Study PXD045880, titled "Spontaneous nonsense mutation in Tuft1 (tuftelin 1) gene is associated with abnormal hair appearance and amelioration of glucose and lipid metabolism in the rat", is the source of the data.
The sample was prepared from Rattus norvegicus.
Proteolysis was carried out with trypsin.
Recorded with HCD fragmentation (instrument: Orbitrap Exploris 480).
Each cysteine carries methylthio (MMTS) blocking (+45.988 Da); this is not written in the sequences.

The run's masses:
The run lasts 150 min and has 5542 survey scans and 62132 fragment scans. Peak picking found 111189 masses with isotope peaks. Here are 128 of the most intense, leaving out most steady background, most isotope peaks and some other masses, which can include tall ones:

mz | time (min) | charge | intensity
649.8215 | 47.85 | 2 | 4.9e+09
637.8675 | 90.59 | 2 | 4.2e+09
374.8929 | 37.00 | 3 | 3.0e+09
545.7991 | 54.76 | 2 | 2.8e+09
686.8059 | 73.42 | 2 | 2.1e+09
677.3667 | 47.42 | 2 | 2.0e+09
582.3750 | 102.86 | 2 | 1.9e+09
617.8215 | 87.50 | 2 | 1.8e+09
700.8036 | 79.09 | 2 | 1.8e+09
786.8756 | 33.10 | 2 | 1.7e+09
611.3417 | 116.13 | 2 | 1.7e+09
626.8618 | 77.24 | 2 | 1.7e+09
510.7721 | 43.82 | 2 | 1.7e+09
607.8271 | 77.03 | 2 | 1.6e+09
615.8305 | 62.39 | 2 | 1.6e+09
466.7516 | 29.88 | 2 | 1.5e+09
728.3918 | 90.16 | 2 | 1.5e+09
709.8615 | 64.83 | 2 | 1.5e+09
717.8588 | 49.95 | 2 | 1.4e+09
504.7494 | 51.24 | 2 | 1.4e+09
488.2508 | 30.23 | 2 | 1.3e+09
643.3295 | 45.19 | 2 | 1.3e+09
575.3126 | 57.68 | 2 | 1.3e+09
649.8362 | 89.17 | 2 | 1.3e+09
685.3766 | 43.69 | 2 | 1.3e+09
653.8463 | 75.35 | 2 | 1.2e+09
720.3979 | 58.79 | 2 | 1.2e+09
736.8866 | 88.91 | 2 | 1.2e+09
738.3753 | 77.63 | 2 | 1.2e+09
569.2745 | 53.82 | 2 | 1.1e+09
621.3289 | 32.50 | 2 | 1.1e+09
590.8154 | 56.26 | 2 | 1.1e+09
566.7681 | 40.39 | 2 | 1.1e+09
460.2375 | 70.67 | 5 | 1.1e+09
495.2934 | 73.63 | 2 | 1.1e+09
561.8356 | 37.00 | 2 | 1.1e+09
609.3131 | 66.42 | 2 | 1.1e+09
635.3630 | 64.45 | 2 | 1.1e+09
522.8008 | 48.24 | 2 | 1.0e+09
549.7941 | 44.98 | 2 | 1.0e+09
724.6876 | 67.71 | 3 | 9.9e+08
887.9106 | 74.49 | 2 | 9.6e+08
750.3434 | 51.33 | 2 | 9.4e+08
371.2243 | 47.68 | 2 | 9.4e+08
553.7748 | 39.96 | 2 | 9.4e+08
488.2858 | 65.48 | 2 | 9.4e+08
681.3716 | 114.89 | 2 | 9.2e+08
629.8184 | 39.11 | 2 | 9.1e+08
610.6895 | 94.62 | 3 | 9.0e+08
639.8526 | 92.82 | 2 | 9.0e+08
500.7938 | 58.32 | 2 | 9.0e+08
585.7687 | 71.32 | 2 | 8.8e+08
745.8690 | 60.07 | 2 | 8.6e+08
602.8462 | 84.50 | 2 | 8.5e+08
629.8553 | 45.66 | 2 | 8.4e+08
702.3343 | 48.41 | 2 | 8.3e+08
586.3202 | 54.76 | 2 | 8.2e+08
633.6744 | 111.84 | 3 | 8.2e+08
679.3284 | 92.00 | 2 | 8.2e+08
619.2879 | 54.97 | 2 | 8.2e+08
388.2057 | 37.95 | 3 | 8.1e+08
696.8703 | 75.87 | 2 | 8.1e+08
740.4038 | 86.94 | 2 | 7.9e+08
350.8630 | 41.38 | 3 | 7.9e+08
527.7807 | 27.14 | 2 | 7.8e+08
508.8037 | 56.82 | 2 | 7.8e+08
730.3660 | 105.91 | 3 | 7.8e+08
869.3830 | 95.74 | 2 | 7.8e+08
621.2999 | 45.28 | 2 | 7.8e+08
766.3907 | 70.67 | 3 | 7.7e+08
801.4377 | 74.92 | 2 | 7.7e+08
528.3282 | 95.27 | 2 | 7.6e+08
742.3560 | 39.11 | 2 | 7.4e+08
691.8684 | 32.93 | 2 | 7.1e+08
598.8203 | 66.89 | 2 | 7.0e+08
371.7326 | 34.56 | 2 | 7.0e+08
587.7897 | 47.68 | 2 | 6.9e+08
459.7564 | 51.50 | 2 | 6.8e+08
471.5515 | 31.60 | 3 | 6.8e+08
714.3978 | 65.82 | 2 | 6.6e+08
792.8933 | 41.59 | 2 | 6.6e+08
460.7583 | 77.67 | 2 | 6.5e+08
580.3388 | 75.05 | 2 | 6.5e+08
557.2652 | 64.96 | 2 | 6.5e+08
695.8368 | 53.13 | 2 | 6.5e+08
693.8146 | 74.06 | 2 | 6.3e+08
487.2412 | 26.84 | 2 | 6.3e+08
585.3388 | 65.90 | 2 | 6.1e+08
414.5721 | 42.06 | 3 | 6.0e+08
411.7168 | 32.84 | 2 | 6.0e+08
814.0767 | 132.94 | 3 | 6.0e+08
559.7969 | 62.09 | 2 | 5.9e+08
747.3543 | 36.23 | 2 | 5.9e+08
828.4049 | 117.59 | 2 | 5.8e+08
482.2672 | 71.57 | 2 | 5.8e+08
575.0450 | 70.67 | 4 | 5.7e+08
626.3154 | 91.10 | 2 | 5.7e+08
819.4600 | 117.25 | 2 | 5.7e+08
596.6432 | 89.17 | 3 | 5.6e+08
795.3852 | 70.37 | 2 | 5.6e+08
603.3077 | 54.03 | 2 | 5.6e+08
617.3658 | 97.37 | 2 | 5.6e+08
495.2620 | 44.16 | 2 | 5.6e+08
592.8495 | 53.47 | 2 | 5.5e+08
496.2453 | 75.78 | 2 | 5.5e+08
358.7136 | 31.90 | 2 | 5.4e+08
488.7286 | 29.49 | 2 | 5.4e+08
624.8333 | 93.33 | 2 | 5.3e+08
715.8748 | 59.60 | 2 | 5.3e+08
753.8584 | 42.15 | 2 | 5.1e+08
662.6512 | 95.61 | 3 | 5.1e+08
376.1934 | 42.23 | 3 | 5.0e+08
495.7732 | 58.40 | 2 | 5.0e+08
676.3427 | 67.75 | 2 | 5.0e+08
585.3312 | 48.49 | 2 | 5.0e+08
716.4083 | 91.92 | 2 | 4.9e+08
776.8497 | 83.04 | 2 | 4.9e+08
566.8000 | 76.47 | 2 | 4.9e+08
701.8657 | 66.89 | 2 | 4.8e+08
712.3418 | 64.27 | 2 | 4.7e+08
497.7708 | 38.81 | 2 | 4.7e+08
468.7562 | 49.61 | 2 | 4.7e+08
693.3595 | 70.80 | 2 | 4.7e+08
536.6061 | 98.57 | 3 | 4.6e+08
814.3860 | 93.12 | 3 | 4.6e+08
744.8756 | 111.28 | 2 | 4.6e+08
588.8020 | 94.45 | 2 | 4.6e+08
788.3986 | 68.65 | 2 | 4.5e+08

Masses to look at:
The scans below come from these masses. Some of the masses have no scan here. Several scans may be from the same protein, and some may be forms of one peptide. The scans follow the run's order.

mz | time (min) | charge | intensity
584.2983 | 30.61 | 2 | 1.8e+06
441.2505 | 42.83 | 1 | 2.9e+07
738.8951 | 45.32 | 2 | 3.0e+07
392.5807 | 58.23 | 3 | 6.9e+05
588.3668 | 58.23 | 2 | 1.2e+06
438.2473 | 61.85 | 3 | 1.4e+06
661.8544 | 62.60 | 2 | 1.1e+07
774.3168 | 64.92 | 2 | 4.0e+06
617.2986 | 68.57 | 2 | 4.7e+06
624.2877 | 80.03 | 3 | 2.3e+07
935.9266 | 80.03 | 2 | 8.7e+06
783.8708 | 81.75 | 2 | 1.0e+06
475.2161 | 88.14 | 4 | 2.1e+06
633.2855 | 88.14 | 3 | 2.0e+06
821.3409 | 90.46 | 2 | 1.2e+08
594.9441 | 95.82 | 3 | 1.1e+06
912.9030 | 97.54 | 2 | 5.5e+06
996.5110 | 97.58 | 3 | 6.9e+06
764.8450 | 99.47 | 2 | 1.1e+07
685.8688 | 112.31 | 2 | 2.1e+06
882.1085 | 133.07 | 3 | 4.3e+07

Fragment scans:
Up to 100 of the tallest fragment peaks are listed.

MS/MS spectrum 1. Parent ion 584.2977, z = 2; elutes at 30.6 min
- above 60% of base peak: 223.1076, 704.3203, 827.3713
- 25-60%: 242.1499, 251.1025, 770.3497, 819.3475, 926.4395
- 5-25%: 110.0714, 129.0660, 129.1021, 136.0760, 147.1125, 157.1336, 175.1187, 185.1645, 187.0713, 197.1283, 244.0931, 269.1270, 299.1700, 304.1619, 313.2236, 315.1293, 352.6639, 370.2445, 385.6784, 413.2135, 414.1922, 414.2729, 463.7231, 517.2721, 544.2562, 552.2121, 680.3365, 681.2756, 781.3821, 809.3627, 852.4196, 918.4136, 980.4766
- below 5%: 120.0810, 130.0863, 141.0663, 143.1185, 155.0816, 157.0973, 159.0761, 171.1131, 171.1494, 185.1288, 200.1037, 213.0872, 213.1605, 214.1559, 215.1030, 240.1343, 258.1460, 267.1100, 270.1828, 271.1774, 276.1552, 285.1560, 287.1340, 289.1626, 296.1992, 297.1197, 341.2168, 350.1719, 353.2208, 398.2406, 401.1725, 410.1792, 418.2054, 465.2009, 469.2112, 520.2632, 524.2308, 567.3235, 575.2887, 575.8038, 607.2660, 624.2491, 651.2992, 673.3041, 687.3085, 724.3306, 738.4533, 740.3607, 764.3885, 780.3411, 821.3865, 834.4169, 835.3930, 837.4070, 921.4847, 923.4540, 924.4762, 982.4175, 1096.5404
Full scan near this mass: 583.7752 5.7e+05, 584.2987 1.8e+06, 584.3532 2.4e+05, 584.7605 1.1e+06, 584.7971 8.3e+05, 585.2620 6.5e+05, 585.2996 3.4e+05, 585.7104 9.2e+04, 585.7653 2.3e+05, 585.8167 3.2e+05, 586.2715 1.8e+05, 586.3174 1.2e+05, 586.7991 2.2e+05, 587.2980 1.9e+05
Peak assignments: y7 (827.3713), b3 (242.1499), y6 (770.3497), y8 (926.4395), y8++ (463.7231), y6++ (385.6784), y7++ (414.1922), a4 (313.2236), y3 (413.2135), y4 (544.2562), y1 (147.1125), y7-H2O (809.3627), a5 (370.2445), immonium H (110.0714), y1-H2O (129.1021), b2 (129.0660), b4 (341.2168), y1-NH3 (130.0863), y2 (276.1552), precursor-H2O++ (575.2887), a3 (214.1559), internal GLV (270.1828), y9++ (520.2632), b5 (398.2406), y10 (1096.5404), y2-H2O (258.1460)
First choice: AGLVGPEMHEK
Match confidence: confident, 99%
Source protein: Plectin (Plec, P30427)
Probable co-eluting peptide: ADGAATYVENR (2+), giving y1 (175.1187), b2 (187.0713), b3 (244.0931), y2 (289.1626), b4 (315.1293), y3 (418.2054), y4 (517.2721), y5 (680.3365), y6 (781.3821), y7 (852.4196), y8 (923.4540), y9 (980.4766)

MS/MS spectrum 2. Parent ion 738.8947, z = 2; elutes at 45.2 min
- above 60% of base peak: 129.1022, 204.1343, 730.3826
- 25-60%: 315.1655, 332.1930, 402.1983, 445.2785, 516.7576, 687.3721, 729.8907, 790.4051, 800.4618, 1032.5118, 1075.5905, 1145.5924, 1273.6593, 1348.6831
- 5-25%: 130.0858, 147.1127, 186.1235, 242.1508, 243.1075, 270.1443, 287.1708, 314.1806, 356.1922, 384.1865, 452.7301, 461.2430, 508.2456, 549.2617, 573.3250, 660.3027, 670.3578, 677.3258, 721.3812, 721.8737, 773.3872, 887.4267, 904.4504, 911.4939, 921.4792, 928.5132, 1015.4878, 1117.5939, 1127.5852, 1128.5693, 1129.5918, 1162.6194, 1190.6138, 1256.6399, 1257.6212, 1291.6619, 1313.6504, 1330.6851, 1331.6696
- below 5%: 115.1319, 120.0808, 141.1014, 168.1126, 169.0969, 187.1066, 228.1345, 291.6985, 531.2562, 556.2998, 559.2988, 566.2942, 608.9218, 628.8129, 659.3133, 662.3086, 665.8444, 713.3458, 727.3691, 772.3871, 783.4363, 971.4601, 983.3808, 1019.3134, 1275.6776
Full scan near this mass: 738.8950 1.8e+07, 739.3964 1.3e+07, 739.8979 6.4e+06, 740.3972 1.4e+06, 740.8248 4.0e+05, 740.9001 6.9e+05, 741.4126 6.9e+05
Peak assignments: y2 (204.1343), precursor-NH3++ (730.3826), y1-H2O (129.1022), b10 (1145.5924), y3 (332.1930), y12 (1348.6831), b11 (1273.6593), b9 (1032.5118), b4 (402.1983), y9 (1075.5905), precursor-H2O++ (729.8907), y3-NH3 (315.1655), y4 (445.2785), y6 (687.3721), b9++ (516.7576), y7 (800.4618), b7 (790.4051), b2 (186.1235), b8 (904.4504), y1 (147.1127), b6 (677.3258), y3-H2O (314.1806), y8 (928.5132), b12 (1330.6851), b10-NH3 (1128.5693), b5 (549.2617), y12-NH3 (1331.6696), internal QLN (356.1922), y10 (1190.6138), y1-NH3 (130.0858), y8-NH3 (911.4939), b3 (287.1708), b8++ (452.7301), y11 (1291.6619), b10-H2O (1127.5852), y6-NH3 (670.3578), a10 (1117.5939), b6-NH3 (660.3027), b8-NH3 (887.4267), internal QL (242.1508), b9-NH3 (1015.4878), b9-NH3++ (508.2456), internal NQ (243.1075), b4-H2O (384.1865), b7-NH3 (773.3872), b3-NH3 (270.1443), b12-NH3 (1313.6504), b2-NH3 (169.0969), immonium F (120.0808), internal LN (228.1345), b2-H2O (168.1126), b12++ (665.8444), b6-H2O (659.3133), b5-H2O (531.2562), y2-NH3 (187.1066), b11-NH3++ (628.8129), y7-NH3 (783.4363)
First choice: KGTDFQLNQLQGK
Match confidence: confident, 99%
Source protein: Serotransferrin (Tf, P12346)

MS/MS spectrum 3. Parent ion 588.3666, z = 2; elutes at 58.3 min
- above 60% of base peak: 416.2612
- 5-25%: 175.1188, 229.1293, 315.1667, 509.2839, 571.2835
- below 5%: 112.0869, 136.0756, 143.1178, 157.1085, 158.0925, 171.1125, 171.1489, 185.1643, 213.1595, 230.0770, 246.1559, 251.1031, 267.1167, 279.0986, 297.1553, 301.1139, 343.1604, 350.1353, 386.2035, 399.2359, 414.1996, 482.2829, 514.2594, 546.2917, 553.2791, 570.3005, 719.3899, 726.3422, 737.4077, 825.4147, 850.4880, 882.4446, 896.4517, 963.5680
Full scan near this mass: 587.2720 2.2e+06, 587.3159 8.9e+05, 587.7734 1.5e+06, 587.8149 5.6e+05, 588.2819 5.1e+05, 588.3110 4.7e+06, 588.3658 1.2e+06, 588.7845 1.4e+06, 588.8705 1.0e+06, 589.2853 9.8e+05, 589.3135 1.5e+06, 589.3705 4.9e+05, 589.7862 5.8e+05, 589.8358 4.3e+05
Peak assignments: y1 (175.1188), y6 (737.4077), y1-NH3 (158.0925), b2 (213.1595), a2 (185.1643), y1-H2O (157.1085), y8 (963.5680), y7 (850.4880), immonium R-NH3 (112.0869), y6-H2O (719.3899), y8++ (482.2829)
First choice: LVLISLHQPR
Match confidence: probable, 90%
Source protein: ATP-binding cassette sub-family G member 8 (Abcg8, P58428)

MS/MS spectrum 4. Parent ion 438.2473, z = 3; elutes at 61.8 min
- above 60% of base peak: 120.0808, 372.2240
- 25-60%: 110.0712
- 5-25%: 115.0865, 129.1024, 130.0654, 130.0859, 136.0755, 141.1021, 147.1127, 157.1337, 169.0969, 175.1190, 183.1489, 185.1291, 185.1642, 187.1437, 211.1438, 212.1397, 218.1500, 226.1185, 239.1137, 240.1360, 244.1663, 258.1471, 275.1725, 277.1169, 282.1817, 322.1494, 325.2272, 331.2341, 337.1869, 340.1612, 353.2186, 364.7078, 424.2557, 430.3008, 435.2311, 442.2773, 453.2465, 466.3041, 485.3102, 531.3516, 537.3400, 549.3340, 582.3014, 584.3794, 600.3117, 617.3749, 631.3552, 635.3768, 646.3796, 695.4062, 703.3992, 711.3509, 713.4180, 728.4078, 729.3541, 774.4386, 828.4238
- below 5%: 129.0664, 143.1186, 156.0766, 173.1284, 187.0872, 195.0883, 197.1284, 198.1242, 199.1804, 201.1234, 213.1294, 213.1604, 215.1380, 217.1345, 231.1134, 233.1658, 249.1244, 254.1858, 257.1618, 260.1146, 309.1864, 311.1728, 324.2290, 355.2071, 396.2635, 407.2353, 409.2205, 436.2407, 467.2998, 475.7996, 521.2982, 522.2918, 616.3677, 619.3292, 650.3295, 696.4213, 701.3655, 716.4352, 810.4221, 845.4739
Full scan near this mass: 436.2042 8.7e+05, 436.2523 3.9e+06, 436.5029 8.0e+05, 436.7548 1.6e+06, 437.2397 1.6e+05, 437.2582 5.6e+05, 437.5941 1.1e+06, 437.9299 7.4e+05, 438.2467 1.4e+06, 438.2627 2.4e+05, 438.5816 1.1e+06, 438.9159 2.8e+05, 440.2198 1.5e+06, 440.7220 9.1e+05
Peak assignments: immonium F (120.0808), y3 (372.2240), immonium H (110.0712), b4 (453.2465), internal PQ (226.1185), b6 (729.3541), y1 (147.1127), b5 (600.3117), y4 (485.3102), b4-H2O (435.2311), y6 (713.4180), y1-H2O (129.1024), b2 (239.1137), y5 (584.3794), y1-NH3 (130.0859), internal VL-CO (185.1642), b3 (340.1612), internal TI-CO (187.1437), internal LP (211.1438), b3-H2O (322.1494), internal FE (277.1169), b7 (828.4238), y6-H2O (695.4062), y2 (275.1725), internal LP-CO (183.1489), y2-NH3 (258.1471), b5-H2O (582.3014), b6-H2O (711.3509), internal TI (215.1380), internal FE-CO (249.1244), internal PQ-CO (198.1242), internal TI-H2O (197.1284), y4-H2O (467.2998), internal VL (213.1604), y2-H2O (257.1618), a6 (701.3655), b7-H2O (810.4221)
First choice: HTTIFEVLPQK
Match confidence: confident, 99%
Source protein: Serotransferrin (Tf, P12346)

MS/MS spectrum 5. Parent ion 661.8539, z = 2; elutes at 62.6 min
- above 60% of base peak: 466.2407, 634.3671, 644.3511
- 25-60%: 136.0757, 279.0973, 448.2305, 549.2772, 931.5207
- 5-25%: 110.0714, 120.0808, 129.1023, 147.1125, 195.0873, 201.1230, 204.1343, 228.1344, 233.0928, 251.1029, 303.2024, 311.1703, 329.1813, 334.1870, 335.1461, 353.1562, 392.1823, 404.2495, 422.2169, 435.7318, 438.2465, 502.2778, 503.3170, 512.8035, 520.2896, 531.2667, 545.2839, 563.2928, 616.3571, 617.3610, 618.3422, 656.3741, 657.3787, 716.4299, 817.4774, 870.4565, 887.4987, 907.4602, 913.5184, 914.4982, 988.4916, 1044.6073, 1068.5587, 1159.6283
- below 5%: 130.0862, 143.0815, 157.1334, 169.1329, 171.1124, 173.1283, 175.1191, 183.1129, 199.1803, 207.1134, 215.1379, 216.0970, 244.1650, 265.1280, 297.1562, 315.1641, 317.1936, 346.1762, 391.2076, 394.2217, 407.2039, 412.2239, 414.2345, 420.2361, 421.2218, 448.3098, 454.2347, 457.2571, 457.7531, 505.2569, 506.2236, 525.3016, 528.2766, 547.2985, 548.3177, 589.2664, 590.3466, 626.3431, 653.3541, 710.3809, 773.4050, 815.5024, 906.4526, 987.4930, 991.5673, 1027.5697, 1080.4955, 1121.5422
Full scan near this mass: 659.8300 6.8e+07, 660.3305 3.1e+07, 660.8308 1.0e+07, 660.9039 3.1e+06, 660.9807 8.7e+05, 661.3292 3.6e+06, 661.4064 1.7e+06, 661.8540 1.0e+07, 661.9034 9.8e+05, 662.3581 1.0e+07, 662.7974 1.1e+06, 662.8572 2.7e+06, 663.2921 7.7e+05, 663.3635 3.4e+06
Peak assignments: immonium Y (136.0757), y9 (931.5207), b2 (279.0973), y8 (817.4774), y6 (617.3610), y7 (716.4299), a2 (251.1029), y2 (204.1343), y4 (404.2495), y10 (1044.6073), y9-NH3 (914.4982), y3 (303.2024), internal INT (329.1813), y11 (1159.6283), y1 (147.1125), y1-H2O (129.1023), internal INT-H2O (311.1703), y5 (503.3170), b3 (392.1823), y9-NH3++ (457.7531), internal NTV (315.1641), y9-H2O++ (457.2571), internal NTV-H2O (297.1562), y10-NH3 (1027.5697), b4 (506.2236), y1-NH3 (130.0862), b5-H2O (589.2664), internal TVNV (414.2345)
First choice: YDINTVNVTVGK
Match confidence: confident, 99%
Source protein: Alpha-aminoadipic semialdehyde synthase, mitochondrial (Aass, A2VCW9)

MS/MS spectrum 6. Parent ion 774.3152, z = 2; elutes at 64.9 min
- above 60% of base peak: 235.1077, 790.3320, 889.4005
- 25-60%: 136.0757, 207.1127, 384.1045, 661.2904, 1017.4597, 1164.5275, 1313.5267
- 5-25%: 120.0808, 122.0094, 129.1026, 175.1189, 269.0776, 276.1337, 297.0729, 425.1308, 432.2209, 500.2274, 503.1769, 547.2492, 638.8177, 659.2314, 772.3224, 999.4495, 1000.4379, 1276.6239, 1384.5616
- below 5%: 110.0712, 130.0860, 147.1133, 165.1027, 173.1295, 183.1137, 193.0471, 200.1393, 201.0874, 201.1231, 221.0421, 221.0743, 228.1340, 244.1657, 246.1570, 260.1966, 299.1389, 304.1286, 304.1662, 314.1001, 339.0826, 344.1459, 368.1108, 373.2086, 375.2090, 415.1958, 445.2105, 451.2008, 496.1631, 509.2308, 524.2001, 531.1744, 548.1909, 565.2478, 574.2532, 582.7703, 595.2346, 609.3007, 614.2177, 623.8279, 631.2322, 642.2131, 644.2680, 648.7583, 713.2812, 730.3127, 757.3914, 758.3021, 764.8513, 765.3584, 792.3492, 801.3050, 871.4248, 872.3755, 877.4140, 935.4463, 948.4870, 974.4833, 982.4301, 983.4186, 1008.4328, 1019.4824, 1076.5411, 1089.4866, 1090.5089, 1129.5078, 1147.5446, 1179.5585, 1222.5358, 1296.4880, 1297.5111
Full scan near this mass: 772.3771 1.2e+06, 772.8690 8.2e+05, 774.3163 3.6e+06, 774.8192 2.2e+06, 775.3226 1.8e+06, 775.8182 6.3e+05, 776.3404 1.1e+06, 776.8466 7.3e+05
Peak assignments: y7 (889.4005), y6 (790.3320), b2 (235.1077), y8 (1017.4597), immonium Y (136.0757), y10 (1313.5267), a2 (207.1127), y9 (1164.5275), b3 (384.1045), y5 (661.2904), y8-NH3 (1000.4379), internal CF-CO (269.0776), y3 (432.2209), internal CFQ (425.1308), y1 (175.1189), immonium F (120.0808), internal FQ (276.1337), a4 (503.1769), internal CF (297.0729), y4 (547.2492), y8-H2O (999.4495), y8-H2O++ (500.2274), b5 (659.2314), y11 (1384.5616), y6-H2O (772.3224), y7-NH3 (872.3755), y10-NH3 (1296.4880), b4 (531.1744), y8++ (509.2308), y9-NH3++ (574.2532), internal ACF (368.1108), y5-NH3 (644.2680), internal CFQV (524.2001), b6 (758.3021), internal QV (228.1340), y9++ (582.7703), y3-NH3 (415.1958), internal QV-CO (200.1393), y10-NH3++ (648.7583), a5 (631.2322), internal AC (221.0421), internal AC-CO (193.0471)
First choice: YACFQVENDQER
Match confidence: confident, 99%
Source protein: SEC24 homolog C, COPII coat complex component (Sec24c, A0A0G2K626)

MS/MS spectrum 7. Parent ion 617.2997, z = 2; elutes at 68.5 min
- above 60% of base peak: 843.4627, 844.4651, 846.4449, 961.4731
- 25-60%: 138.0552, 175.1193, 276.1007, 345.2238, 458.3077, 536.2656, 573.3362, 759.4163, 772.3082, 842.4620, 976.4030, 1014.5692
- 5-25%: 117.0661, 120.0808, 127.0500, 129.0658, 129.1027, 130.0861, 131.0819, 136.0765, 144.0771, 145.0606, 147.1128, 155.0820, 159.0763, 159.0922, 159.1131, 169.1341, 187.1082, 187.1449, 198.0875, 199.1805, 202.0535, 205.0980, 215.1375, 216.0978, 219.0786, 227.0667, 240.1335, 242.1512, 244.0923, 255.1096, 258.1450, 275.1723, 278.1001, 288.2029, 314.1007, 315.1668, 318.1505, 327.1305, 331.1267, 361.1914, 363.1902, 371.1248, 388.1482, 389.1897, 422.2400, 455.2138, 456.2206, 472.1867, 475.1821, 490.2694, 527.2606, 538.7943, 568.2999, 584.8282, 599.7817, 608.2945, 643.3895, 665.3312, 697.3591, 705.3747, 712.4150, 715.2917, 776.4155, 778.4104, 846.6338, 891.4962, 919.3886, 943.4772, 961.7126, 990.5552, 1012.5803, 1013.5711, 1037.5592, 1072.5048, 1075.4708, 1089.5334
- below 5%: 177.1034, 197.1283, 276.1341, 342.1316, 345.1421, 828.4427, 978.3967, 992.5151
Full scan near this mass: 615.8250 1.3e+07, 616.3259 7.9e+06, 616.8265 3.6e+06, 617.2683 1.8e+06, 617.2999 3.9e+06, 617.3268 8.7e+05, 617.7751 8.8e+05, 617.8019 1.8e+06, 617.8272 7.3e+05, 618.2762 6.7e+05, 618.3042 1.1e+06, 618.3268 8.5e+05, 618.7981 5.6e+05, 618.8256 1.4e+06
Peak assignments: y8 (961.4731), y7 (846.4449), y5 (573.3362), y6 (759.4163), y4 (458.3077), y3 (345.2238), y9-H2O++ (536.2656), y1 (175.1193), y9-NH3 (1072.5048), b2 (145.0606), b2-H2O (127.0500), a2 (117.0661), b4 (388.1482), y9 (1089.5334), b3-H2O (255.1096), immonium W (159.0922), precursor-H2O++ (608.2945), internal SQD (331.1267), y2 (288.2029), b5 (475.1821), b4-NH3 (371.1248), y7-H2O (828.4427)
First choice: GSQDSWDLGIR
Match confidence: confident, 99%
Source protein: ATP-binding cassette sub-family G member 8 (Abcg8, P58428)
Probable co-eluting peptide: ASVGFGGSCFQK (2+), giving y1 (147.1128), b2 (159.0763), b3 (258.1450), y2 (275.1723), b4 (315.1668), y3 (422.2400), y6 (715.2917), y7 (772.3082), y9 (976.4030), y10 (1075.4708)

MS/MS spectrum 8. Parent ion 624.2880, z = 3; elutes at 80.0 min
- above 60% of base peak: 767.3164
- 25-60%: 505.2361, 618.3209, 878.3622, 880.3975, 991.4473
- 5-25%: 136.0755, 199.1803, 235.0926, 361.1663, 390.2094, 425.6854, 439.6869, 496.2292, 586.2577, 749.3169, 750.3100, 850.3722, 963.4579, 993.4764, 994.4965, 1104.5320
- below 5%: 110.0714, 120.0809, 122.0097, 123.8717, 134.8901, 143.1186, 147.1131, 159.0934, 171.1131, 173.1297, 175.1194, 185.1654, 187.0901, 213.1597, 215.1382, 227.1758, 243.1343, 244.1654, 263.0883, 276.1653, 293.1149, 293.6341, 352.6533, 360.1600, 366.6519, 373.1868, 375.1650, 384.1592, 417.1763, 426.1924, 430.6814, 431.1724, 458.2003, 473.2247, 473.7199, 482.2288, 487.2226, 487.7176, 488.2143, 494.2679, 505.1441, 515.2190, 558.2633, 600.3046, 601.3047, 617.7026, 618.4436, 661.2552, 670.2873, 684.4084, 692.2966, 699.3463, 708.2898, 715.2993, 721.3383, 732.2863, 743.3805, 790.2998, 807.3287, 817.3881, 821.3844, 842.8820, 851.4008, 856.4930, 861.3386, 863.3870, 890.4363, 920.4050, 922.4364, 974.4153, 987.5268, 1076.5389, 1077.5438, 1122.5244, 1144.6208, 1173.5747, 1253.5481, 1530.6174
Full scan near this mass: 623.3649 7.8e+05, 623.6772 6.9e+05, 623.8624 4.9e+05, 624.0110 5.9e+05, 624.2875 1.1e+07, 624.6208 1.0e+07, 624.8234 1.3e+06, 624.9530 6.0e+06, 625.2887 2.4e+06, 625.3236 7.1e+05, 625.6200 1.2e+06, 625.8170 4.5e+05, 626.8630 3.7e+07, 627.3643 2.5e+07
Peak assignments: y6 (767.3164), b7 (878.3622), b8 (991.4473), y7 (880.3975), y4 (505.2361), y5 (618.3209), immonium Y (136.0755), y3 (390.2094), y8 (993.4764), b6 (749.3169), internal LC-CO (235.0926), b5 (586.2577), b9 (1104.5320), b7++ (439.6869), a8 (963.4579), b8++ (496.2292), internal LL-CO (199.1803), a7 (850.3722), internal LC (263.0883), y1 (175.1194), y4-NH3 (488.2143), b4 (458.2003), a9 isotope (1077.5438), b8-NH3++ (487.7176), b7-NH3++ (431.1724), internal LL (227.1758), internal YE (293.1149), a9 (1076.5389), b6-NH3 (732.2863), b10 (1253.5481), b7-NH3 (861.3386), internal EL-CO (215.1382), y4-H2O (487.2226), y13++ (842.8820), y2 (276.1653), b6-NH3++ (366.6519), b6++ (375.1650), y3-NH3 (373.1868), y7-NH3 (863.3870), b5++ (293.6341), internal DRDQ (515.2190), b8-NH3 (974.4153), b7-H2O++ (430.6814), y9 (1122.5244), y5-NH3 (601.3047), a5 (558.2633), y5-H2O (600.3046), internal EL (243.1343), y6++ (384.1592)
First choice: ADRDQYELLCLDNTR
Match confidence: confident, 99%
Source protein: Serotransferrin (Tf, P12346)

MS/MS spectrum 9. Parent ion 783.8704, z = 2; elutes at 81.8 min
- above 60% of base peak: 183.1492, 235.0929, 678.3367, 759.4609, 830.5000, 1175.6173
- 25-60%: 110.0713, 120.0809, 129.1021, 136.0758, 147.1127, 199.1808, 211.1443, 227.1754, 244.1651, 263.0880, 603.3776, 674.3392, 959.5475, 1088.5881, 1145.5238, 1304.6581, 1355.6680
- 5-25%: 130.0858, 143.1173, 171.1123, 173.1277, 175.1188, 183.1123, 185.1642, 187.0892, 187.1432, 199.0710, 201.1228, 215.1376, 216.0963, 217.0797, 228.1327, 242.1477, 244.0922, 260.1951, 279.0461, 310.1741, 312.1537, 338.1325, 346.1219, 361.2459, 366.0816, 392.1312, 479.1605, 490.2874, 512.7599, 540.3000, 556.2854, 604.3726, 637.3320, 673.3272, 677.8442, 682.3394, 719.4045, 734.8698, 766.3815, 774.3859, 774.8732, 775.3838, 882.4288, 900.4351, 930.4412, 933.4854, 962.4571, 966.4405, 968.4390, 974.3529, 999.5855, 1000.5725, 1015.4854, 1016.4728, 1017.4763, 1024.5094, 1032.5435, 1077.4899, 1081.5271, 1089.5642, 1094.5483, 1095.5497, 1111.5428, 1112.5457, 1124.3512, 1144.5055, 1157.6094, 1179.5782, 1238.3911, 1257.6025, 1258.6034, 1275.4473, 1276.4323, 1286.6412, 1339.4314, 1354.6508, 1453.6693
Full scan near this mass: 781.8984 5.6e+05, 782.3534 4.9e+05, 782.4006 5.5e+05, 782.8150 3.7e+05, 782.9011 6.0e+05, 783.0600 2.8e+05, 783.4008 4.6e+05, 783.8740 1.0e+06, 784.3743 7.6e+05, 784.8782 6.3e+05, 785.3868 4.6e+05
Peak assignments: y11 (1175.6173), a2 (235.0929), y8 (830.5000), y7 (759.4609), y9 (959.5475), b2 (263.0880), y1 (147.1127), y12 (1304.6581), y1-H2O (129.1021), y10 (1088.5881), y5 (603.3776), y4 (490.2874), y13 (1453.6693), y3 (361.2459), b3 (392.1312), internal AGV (228.1327), y1-NH3 (130.0858), y2 (260.1951), y12-H2O (1286.6412), internal ESE (346.1219), precursor-H2O++ (774.8732), internal CES (366.0816), y11-H2O (1157.6094), b4 (479.1605)
First choice: LCESEEAGVIETIK
Match confidence: confident, 99%
Source protein: Tetratricopeptide repeat protein 39C (Ttc39c, Q0VGK2)

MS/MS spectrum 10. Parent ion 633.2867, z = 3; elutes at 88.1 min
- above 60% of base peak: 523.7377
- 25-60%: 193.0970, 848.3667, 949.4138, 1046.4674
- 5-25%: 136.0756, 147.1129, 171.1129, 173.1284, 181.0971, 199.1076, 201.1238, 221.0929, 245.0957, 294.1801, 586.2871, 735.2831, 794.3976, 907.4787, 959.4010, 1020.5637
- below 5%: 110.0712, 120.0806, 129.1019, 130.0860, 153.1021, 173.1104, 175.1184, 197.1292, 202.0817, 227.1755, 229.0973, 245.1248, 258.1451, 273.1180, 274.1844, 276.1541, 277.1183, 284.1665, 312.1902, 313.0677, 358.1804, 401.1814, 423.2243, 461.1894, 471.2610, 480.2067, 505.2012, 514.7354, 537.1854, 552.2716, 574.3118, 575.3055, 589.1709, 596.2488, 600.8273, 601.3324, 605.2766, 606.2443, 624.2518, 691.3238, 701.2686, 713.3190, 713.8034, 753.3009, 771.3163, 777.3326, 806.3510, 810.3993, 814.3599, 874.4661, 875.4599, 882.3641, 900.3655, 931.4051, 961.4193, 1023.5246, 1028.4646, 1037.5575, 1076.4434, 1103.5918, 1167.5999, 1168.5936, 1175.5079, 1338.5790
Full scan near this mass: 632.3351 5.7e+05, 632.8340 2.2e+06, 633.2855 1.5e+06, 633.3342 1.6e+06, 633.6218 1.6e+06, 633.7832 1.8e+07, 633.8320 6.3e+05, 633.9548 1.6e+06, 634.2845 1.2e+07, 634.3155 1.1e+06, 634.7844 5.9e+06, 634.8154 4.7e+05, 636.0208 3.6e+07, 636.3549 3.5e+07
Peak assignments: a2 (173.1284), immonium Y (136.0756), b2 (201.1238), y1 (147.1129), y8 (1076.4434), immonium F (120.0806), y1-H2O (129.1019), y9 (1175.5079), y1-NH3 (130.0860), y5 (701.2686), y7 (961.4193), y6 (814.3599), y13++ (777.3326), y10 (1338.5790), y11++ (713.3190), immonium H (110.0712), y4 (552.2716), y2 (284.1665)
First choice: SLSGGASYVDFLCHMHK
Match confidence: probable, 90%
Source protein: SEC24 homolog C, COPII coat complex component (Sec24c, A0A0G2K626)
Probable co-eluting peptide: GYPTICYFEK (2+), giving b2 (221.0929), y2 (276.1541), y3 (423.2243), y4 (586.2871), y5 (735.2831), y6 (848.3667), y7 (949.4138), y8 (1046.4674)

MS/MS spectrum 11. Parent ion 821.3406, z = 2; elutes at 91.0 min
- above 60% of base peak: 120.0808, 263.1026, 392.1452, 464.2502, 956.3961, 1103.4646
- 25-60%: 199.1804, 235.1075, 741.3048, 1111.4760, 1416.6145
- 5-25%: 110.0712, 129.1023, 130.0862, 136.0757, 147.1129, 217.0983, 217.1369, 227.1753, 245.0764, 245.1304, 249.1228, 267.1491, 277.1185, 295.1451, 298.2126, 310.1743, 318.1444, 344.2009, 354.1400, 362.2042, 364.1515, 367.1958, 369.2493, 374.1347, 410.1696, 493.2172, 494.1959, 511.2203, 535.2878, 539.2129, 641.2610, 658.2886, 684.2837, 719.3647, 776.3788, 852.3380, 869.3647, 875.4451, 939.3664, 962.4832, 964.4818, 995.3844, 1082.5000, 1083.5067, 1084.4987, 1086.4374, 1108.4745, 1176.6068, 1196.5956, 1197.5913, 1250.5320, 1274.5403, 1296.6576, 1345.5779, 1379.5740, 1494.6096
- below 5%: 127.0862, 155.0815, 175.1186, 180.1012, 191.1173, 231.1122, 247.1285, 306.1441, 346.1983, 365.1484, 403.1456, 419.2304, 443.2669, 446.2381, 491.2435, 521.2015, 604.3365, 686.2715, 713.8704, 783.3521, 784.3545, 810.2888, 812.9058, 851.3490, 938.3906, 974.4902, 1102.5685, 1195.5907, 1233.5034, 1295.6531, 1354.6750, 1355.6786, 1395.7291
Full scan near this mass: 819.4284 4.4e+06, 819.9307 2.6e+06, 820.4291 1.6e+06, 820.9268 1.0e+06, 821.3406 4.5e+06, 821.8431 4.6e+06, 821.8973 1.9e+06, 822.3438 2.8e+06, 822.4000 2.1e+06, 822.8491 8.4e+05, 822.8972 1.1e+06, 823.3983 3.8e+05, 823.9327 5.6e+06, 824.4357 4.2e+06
Peak assignments: y4 (464.2502), y9 (956.3961), b3 (392.1452), y10 (1103.4646), immonium F (120.0808), b2 (263.1026), y7 (741.3048), a2 (235.1075), y11 (1250.5320), y8 (869.3647), b4 (539.2129), y5 (535.2878), internal DE (245.0764), y8-NH3 (852.3380), immonium Y (136.0757), a4 (511.2203), internal EF (277.1185), y1 (147.1129), internal FF-CO (267.1491), y6 (684.2837), y1-H2O (129.1023), y12 (1379.5740), internal EF-CO (249.1228), a3 (364.1515), b3-H2O (374.1347), internal FF (295.1451), internal PGY (318.1444), y2 (310.1743), y13 (1494.6096), y3 (367.1958), y9-NH3 (939.3664), y1-NH3 (130.0862), y10-NH3 (1086.4374), y9-H2O (938.3906), internal PG (155.0815), b4-H2O (521.2015), y4-H2O (446.2381), internal PG-CO (127.0862), y11-NH3 (1233.5034)
First choice: FDEFFSQGCAPGYK
Match confidence: confident, 99%
Source protein: Serotransferrin (Tf, P12346)

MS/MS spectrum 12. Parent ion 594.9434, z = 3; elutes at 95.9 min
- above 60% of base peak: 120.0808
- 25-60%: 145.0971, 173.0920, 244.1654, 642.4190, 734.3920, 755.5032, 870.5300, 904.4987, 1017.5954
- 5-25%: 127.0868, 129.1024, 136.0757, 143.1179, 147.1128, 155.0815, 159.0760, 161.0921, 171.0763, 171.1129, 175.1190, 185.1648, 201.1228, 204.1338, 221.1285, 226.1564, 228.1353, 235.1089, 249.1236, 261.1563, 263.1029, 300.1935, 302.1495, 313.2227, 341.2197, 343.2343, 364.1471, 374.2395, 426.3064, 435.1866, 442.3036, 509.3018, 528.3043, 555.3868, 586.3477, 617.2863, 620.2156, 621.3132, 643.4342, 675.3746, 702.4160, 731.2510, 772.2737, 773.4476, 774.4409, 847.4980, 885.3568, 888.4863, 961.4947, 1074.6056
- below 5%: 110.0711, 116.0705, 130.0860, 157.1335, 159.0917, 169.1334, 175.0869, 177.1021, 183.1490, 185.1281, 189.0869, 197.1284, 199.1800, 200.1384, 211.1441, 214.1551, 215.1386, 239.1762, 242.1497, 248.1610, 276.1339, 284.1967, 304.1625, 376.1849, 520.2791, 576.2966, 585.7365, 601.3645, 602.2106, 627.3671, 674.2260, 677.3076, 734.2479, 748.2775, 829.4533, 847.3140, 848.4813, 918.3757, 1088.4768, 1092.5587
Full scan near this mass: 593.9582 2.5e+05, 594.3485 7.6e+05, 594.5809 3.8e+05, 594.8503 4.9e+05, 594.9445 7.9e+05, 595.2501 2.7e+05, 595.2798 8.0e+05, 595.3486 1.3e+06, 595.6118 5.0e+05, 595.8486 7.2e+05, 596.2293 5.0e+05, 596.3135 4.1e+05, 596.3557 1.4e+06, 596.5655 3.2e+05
Peak assignments: immonium F (120.0808), y4++ (244.1654), y1-H2O (129.1024), y1 (147.1128), internal NIL (341.2197), y8 (888.4863), y6 (702.4160), y2 (261.1563), b5 (620.2156), y7 (773.4476), b7-NH3 (731.2510), y3 (374.2395), b6-NH3 (674.2260), y5 (601.3645), y1-NH3 (130.0860), b7 (748.2775), internal AGF (276.1339), b2 (242.1497), a2 (214.1551), y10 (1092.5587), b5-H2O (602.2106)
First choice: QLCDNAGFDATNILNK
Match confidence: confident, 99%
Source protein: T-complex protein 1 subunit eta (Cct7, A0A8I6AR12)
Probable co-eluting peptide: ATFDISLVVPK (2+), giving b2 (173.0920), y3 (343.2343), b4 (435.1866), y4 (442.3036), y5 (555.3868), y6 (642.4190), y7 (755.5032), y8 (870.5300), y9 (1017.5954)

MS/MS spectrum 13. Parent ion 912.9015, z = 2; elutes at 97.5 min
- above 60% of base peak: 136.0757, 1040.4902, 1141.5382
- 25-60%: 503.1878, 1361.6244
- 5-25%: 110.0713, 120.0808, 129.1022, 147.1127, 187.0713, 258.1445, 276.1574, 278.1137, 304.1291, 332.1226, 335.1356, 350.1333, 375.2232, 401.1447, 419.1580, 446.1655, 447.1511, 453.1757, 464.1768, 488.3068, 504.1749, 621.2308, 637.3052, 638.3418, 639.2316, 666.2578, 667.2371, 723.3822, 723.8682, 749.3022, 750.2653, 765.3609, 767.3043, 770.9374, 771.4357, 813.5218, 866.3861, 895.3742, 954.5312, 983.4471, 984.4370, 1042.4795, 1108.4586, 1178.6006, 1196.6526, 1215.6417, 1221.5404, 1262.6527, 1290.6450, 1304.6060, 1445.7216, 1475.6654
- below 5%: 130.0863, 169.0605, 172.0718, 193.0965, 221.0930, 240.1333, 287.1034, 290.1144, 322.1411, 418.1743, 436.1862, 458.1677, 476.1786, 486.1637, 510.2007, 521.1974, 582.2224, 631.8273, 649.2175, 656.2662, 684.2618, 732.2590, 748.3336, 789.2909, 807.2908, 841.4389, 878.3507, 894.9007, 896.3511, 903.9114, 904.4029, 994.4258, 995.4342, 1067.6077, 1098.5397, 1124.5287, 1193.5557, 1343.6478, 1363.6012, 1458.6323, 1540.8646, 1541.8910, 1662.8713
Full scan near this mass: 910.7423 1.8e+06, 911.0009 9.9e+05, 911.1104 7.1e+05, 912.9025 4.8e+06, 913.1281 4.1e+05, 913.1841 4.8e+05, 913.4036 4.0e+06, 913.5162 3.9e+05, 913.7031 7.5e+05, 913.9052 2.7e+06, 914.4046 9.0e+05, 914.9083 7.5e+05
Peak assignments: y10 (1141.5382), y9 (1040.4902), immonium Y (136.0757), y12 (1361.6244), b5-H2O (503.1878), y11 (1304.6060), y5 (637.3052), b5-NH3 (504.1749), y2 (276.1574), y6 (765.3609), y1 (147.1127), y3 (375.2232), y13 (1475.6654), internal GYN (335.1356), internal YN (278.1137), y2-H2O (258.1445), b2 (187.0713), b7-H2O (767.3043), b3 (350.1333), y1-H2O (129.1022), y4 (488.3068), b6-H2O (666.2578), b4-H2O (446.1655), b3-H2O (332.1226), b6-NH3 (667.2371), b4-NH3 (447.1511), immonium F (120.0808), b4 (464.1768), a6 (656.2662), y1-NH3 (130.0863), y6-NH3 (748.3336), b5 (521.1974), b2-H2O (169.0605), internal NG (172.0718), b6 (684.2618), a3 (322.1411), internal GY-CO (193.0965), y13-NH3 (1458.6323), internal GY (221.0930)
First choice: EGYNGYTGAFQCLVEK
Match confidence: confident, 99%
Source protein: Serotransferrin (Tf, P12346)

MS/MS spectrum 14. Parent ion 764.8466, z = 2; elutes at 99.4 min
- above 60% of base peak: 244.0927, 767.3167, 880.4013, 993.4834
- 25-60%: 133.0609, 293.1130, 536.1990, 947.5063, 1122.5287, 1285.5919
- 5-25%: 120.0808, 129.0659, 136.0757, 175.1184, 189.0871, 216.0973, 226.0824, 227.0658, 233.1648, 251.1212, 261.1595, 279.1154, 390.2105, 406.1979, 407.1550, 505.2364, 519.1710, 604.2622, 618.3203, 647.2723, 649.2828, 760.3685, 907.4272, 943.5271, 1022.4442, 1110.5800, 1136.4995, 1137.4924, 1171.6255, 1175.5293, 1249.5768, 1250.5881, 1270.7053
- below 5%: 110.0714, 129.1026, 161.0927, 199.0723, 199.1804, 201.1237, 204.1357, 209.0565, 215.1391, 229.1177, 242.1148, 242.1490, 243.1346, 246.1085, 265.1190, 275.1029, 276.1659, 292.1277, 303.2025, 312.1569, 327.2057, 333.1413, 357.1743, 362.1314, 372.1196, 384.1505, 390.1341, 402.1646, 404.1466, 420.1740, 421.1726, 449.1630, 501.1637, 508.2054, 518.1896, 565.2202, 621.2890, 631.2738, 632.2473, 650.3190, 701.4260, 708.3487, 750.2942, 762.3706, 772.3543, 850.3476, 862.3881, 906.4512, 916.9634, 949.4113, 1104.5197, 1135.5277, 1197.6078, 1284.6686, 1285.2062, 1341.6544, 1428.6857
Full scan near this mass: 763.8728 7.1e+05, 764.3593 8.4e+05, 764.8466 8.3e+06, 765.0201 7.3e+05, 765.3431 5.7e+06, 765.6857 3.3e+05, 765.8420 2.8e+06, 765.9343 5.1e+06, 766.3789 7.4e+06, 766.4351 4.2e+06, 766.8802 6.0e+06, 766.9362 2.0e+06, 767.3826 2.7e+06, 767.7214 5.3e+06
Relative to scan 8, this peptide measures about 342.16 Da lighter. Recurring here: scan 8's y2, y3, y4, y5, y6, y7, y8 and y9. Moved by the same mass: scan 8's b5 to 244.0927 (b2 here), b6 to 407.1550 (b3 here), b7 to 536.1990 (b4 here), b8 to 649.2828 (b5 here), b9 to 762.3706 (b6 here).
Peak assignments: b2 (244.0927), y6 (767.3167), y7 (880.4013), y8 (993.4834), y10 (1285.5919), y9 (1122.5287), b4 (536.1990), internal YE (293.1130), b3 (407.1550), immonium Y (136.0757), y5 (618.3203), y3 (390.2105), y4 (505.2364), b2-NH3 (227.0658), internal YEL (406.1979), b5 (649.2828), y1 (175.1184), b2-H2O (226.0824), b4-NH3 (519.1710), a2 (216.0973), internal YE-CO (265.1190), y9-H2O (1104.5197), a5 (621.2890), y6-NH3 (750.2942), b3-NH3 (390.1341), internal LD-CO (201.1237), b5-H2O (631.2738), internal QY (292.1277), internal EL (243.1346), internal EL-CO (215.1391), b6 (762.3706), y7-H2O (862.3881), y2 (276.1659), internal QYE (421.1726), internal LD (229.1177), a4 (508.2054), b4-H2O (518.1896), internal YE-H2O (275.1029)
First choice: DQYELLCLDNTR
Match confidence: confident, 99%
Source protein: Serotransferrin (Tf, P12346)

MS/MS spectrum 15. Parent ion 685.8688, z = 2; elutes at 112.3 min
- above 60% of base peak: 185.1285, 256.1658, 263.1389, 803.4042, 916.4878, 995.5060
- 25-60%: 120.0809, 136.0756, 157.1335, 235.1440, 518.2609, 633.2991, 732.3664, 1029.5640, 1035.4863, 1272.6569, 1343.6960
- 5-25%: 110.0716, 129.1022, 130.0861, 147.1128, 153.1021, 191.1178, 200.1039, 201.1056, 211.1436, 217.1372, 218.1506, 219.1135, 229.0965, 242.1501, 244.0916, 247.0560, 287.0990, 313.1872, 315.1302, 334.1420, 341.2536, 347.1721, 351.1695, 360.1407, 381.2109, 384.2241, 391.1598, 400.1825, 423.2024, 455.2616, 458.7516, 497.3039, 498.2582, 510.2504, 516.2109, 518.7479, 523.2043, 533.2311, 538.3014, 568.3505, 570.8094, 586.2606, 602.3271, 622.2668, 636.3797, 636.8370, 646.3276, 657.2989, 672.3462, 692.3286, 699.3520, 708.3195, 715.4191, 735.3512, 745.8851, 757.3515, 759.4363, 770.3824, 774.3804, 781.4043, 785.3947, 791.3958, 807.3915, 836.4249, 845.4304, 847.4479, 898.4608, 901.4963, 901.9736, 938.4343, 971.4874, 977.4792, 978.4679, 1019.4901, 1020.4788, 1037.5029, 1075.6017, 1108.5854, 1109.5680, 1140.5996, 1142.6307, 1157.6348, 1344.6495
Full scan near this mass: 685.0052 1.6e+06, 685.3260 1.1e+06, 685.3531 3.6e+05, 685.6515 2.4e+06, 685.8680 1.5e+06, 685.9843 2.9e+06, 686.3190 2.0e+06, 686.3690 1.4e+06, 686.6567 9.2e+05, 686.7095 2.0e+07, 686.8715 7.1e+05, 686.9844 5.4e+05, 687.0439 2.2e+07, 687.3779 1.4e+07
Peak assignments: b2 (263.1389), y8 (995.5060), a2 (235.1440), immonium Y (136.0756), y8++ (498.2582), y1 (147.1128), b5 (622.2668), y7 (898.4608), b6 (735.3512), y1-H2O (129.1022), y8-NH3 (978.4679), y5 (636.3797), y9 (1108.5854), y1-NH3 (130.0861), b4-H2O (455.2616)
First choice: VYIPCIYVLNK
Match confidence: confident, 99%
Source protein: Developmentally-regulated GTP-binding protein 1 (Drg1, Q5I0F0)
Probable co-eluting peptide: IAALQAFADQLIAVDHYAK (3+), giving b2 (185.1285), y2 (218.1506), b3 (256.1658), y3 (381.2109), y5 (633.2991), y6 (732.3664), y7 (803.4042), y8 (916.4878), y10 (1157.6348), y11 (1272.6569), y12 (1343.6960)

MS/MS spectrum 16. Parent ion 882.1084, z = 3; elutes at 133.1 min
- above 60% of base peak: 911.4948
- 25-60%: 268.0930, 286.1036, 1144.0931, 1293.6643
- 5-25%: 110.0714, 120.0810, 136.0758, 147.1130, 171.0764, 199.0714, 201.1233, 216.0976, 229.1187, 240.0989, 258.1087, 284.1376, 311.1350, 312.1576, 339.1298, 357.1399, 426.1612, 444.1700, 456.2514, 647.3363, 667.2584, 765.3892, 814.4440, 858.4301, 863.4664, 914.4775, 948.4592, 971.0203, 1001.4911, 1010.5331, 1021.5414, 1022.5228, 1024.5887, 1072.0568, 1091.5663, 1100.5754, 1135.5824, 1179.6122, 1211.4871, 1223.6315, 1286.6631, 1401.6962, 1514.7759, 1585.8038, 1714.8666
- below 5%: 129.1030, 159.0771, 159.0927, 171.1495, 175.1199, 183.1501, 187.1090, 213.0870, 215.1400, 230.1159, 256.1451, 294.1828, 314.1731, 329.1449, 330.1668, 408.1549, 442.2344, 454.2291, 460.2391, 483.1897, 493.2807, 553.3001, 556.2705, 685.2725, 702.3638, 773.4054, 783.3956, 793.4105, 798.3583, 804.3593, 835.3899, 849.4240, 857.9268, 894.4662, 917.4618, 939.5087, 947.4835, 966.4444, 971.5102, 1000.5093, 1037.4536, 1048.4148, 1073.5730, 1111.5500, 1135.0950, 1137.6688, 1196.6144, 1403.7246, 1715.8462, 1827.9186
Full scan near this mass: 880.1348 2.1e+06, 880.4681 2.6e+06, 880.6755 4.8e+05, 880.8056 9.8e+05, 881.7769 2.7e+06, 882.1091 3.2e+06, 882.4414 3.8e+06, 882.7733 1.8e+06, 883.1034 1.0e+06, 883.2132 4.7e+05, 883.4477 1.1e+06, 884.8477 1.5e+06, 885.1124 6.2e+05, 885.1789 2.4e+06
Peak assignments: y10 (1293.6643), y10++ (647.3363), immonium F (120.0810), immonium Y (136.0758), y8 (1010.5331), a2 (201.1233), y1 (147.1130), b2 (229.1187), y7 (863.4664), b3-H2O (312.1576), y9 (1196.6144), b3 (330.1668), b7 (835.3899), y1-H2O (129.1030), immonium W (159.0927), y2 (294.1828), y4 (493.2807)
First choice: DLTYQVDMASQVPWFEQLAQFK
Match confidence: probable, 90%
Source protein: a variant or close relative of ATP-binding cassette sub-family G member 8 (Abcg8, P58428)

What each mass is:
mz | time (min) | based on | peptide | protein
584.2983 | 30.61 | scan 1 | AGLVGPEMHEK | Plec
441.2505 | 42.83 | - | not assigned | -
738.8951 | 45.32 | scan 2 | KGTDFQLNQLQGK | Tf
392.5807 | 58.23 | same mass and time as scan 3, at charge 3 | LVLISLHQPR | Abcg8
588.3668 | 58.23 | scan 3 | LVLISLHQPR | Abcg8
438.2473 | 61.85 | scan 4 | HTTIFEVLPQK | Tf
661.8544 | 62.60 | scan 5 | YDINTVNVTVGK | Aass
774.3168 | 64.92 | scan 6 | YACFQVENDQER | Sec24c
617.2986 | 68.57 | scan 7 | GSQDSWDLGIR | Abcg8
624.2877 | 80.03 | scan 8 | ADRDQYELLCLDNTR | Tf
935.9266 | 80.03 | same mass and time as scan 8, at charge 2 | ADRDQYELLCLDNTR | Tf
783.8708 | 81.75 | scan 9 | LCESEEAGVIETIK | Ttc39c
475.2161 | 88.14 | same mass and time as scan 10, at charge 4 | SLSGGASYVDFLCHMHK | Sec24c
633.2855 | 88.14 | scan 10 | SLSGGASYVDFLCHMHK | Sec24c
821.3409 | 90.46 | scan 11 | FDEFFSQGCAPGYK | Tf
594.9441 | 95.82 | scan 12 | QLCDNAGFDATNILNK | Cct7
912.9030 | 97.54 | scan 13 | EGYNGYTGAFQCLVEK | Tf
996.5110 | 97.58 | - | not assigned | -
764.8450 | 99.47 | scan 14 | DQYELLCLDNTR | Tf
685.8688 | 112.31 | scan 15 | VYIPCIYVLNK | Drg1
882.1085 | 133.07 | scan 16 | DLTYQVDMASQVPWFEQLAQFK | a variant or close relative of Abcg8

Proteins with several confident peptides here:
- Scans 2, 4, 8, 11, 13 and 14: 6 peptides of Serotransferrin (Tf, P12346). These scans cover residues 122-134, 226-251, 497-510 and 531-546 of its 698 residues.
- Scans 3, 7 and 16: 3 peptides of ATP-binding cassette sub-family G member 8 (Abcg8, P58428) or of its close relatives.
- Scans 6 and 10: 2 peptides of SEC24 homolog C, COPII coat complex component (Sec24c, A0A0G2K626). These scans cover residues 747-758 and 1095-1111 of its 1118 residues.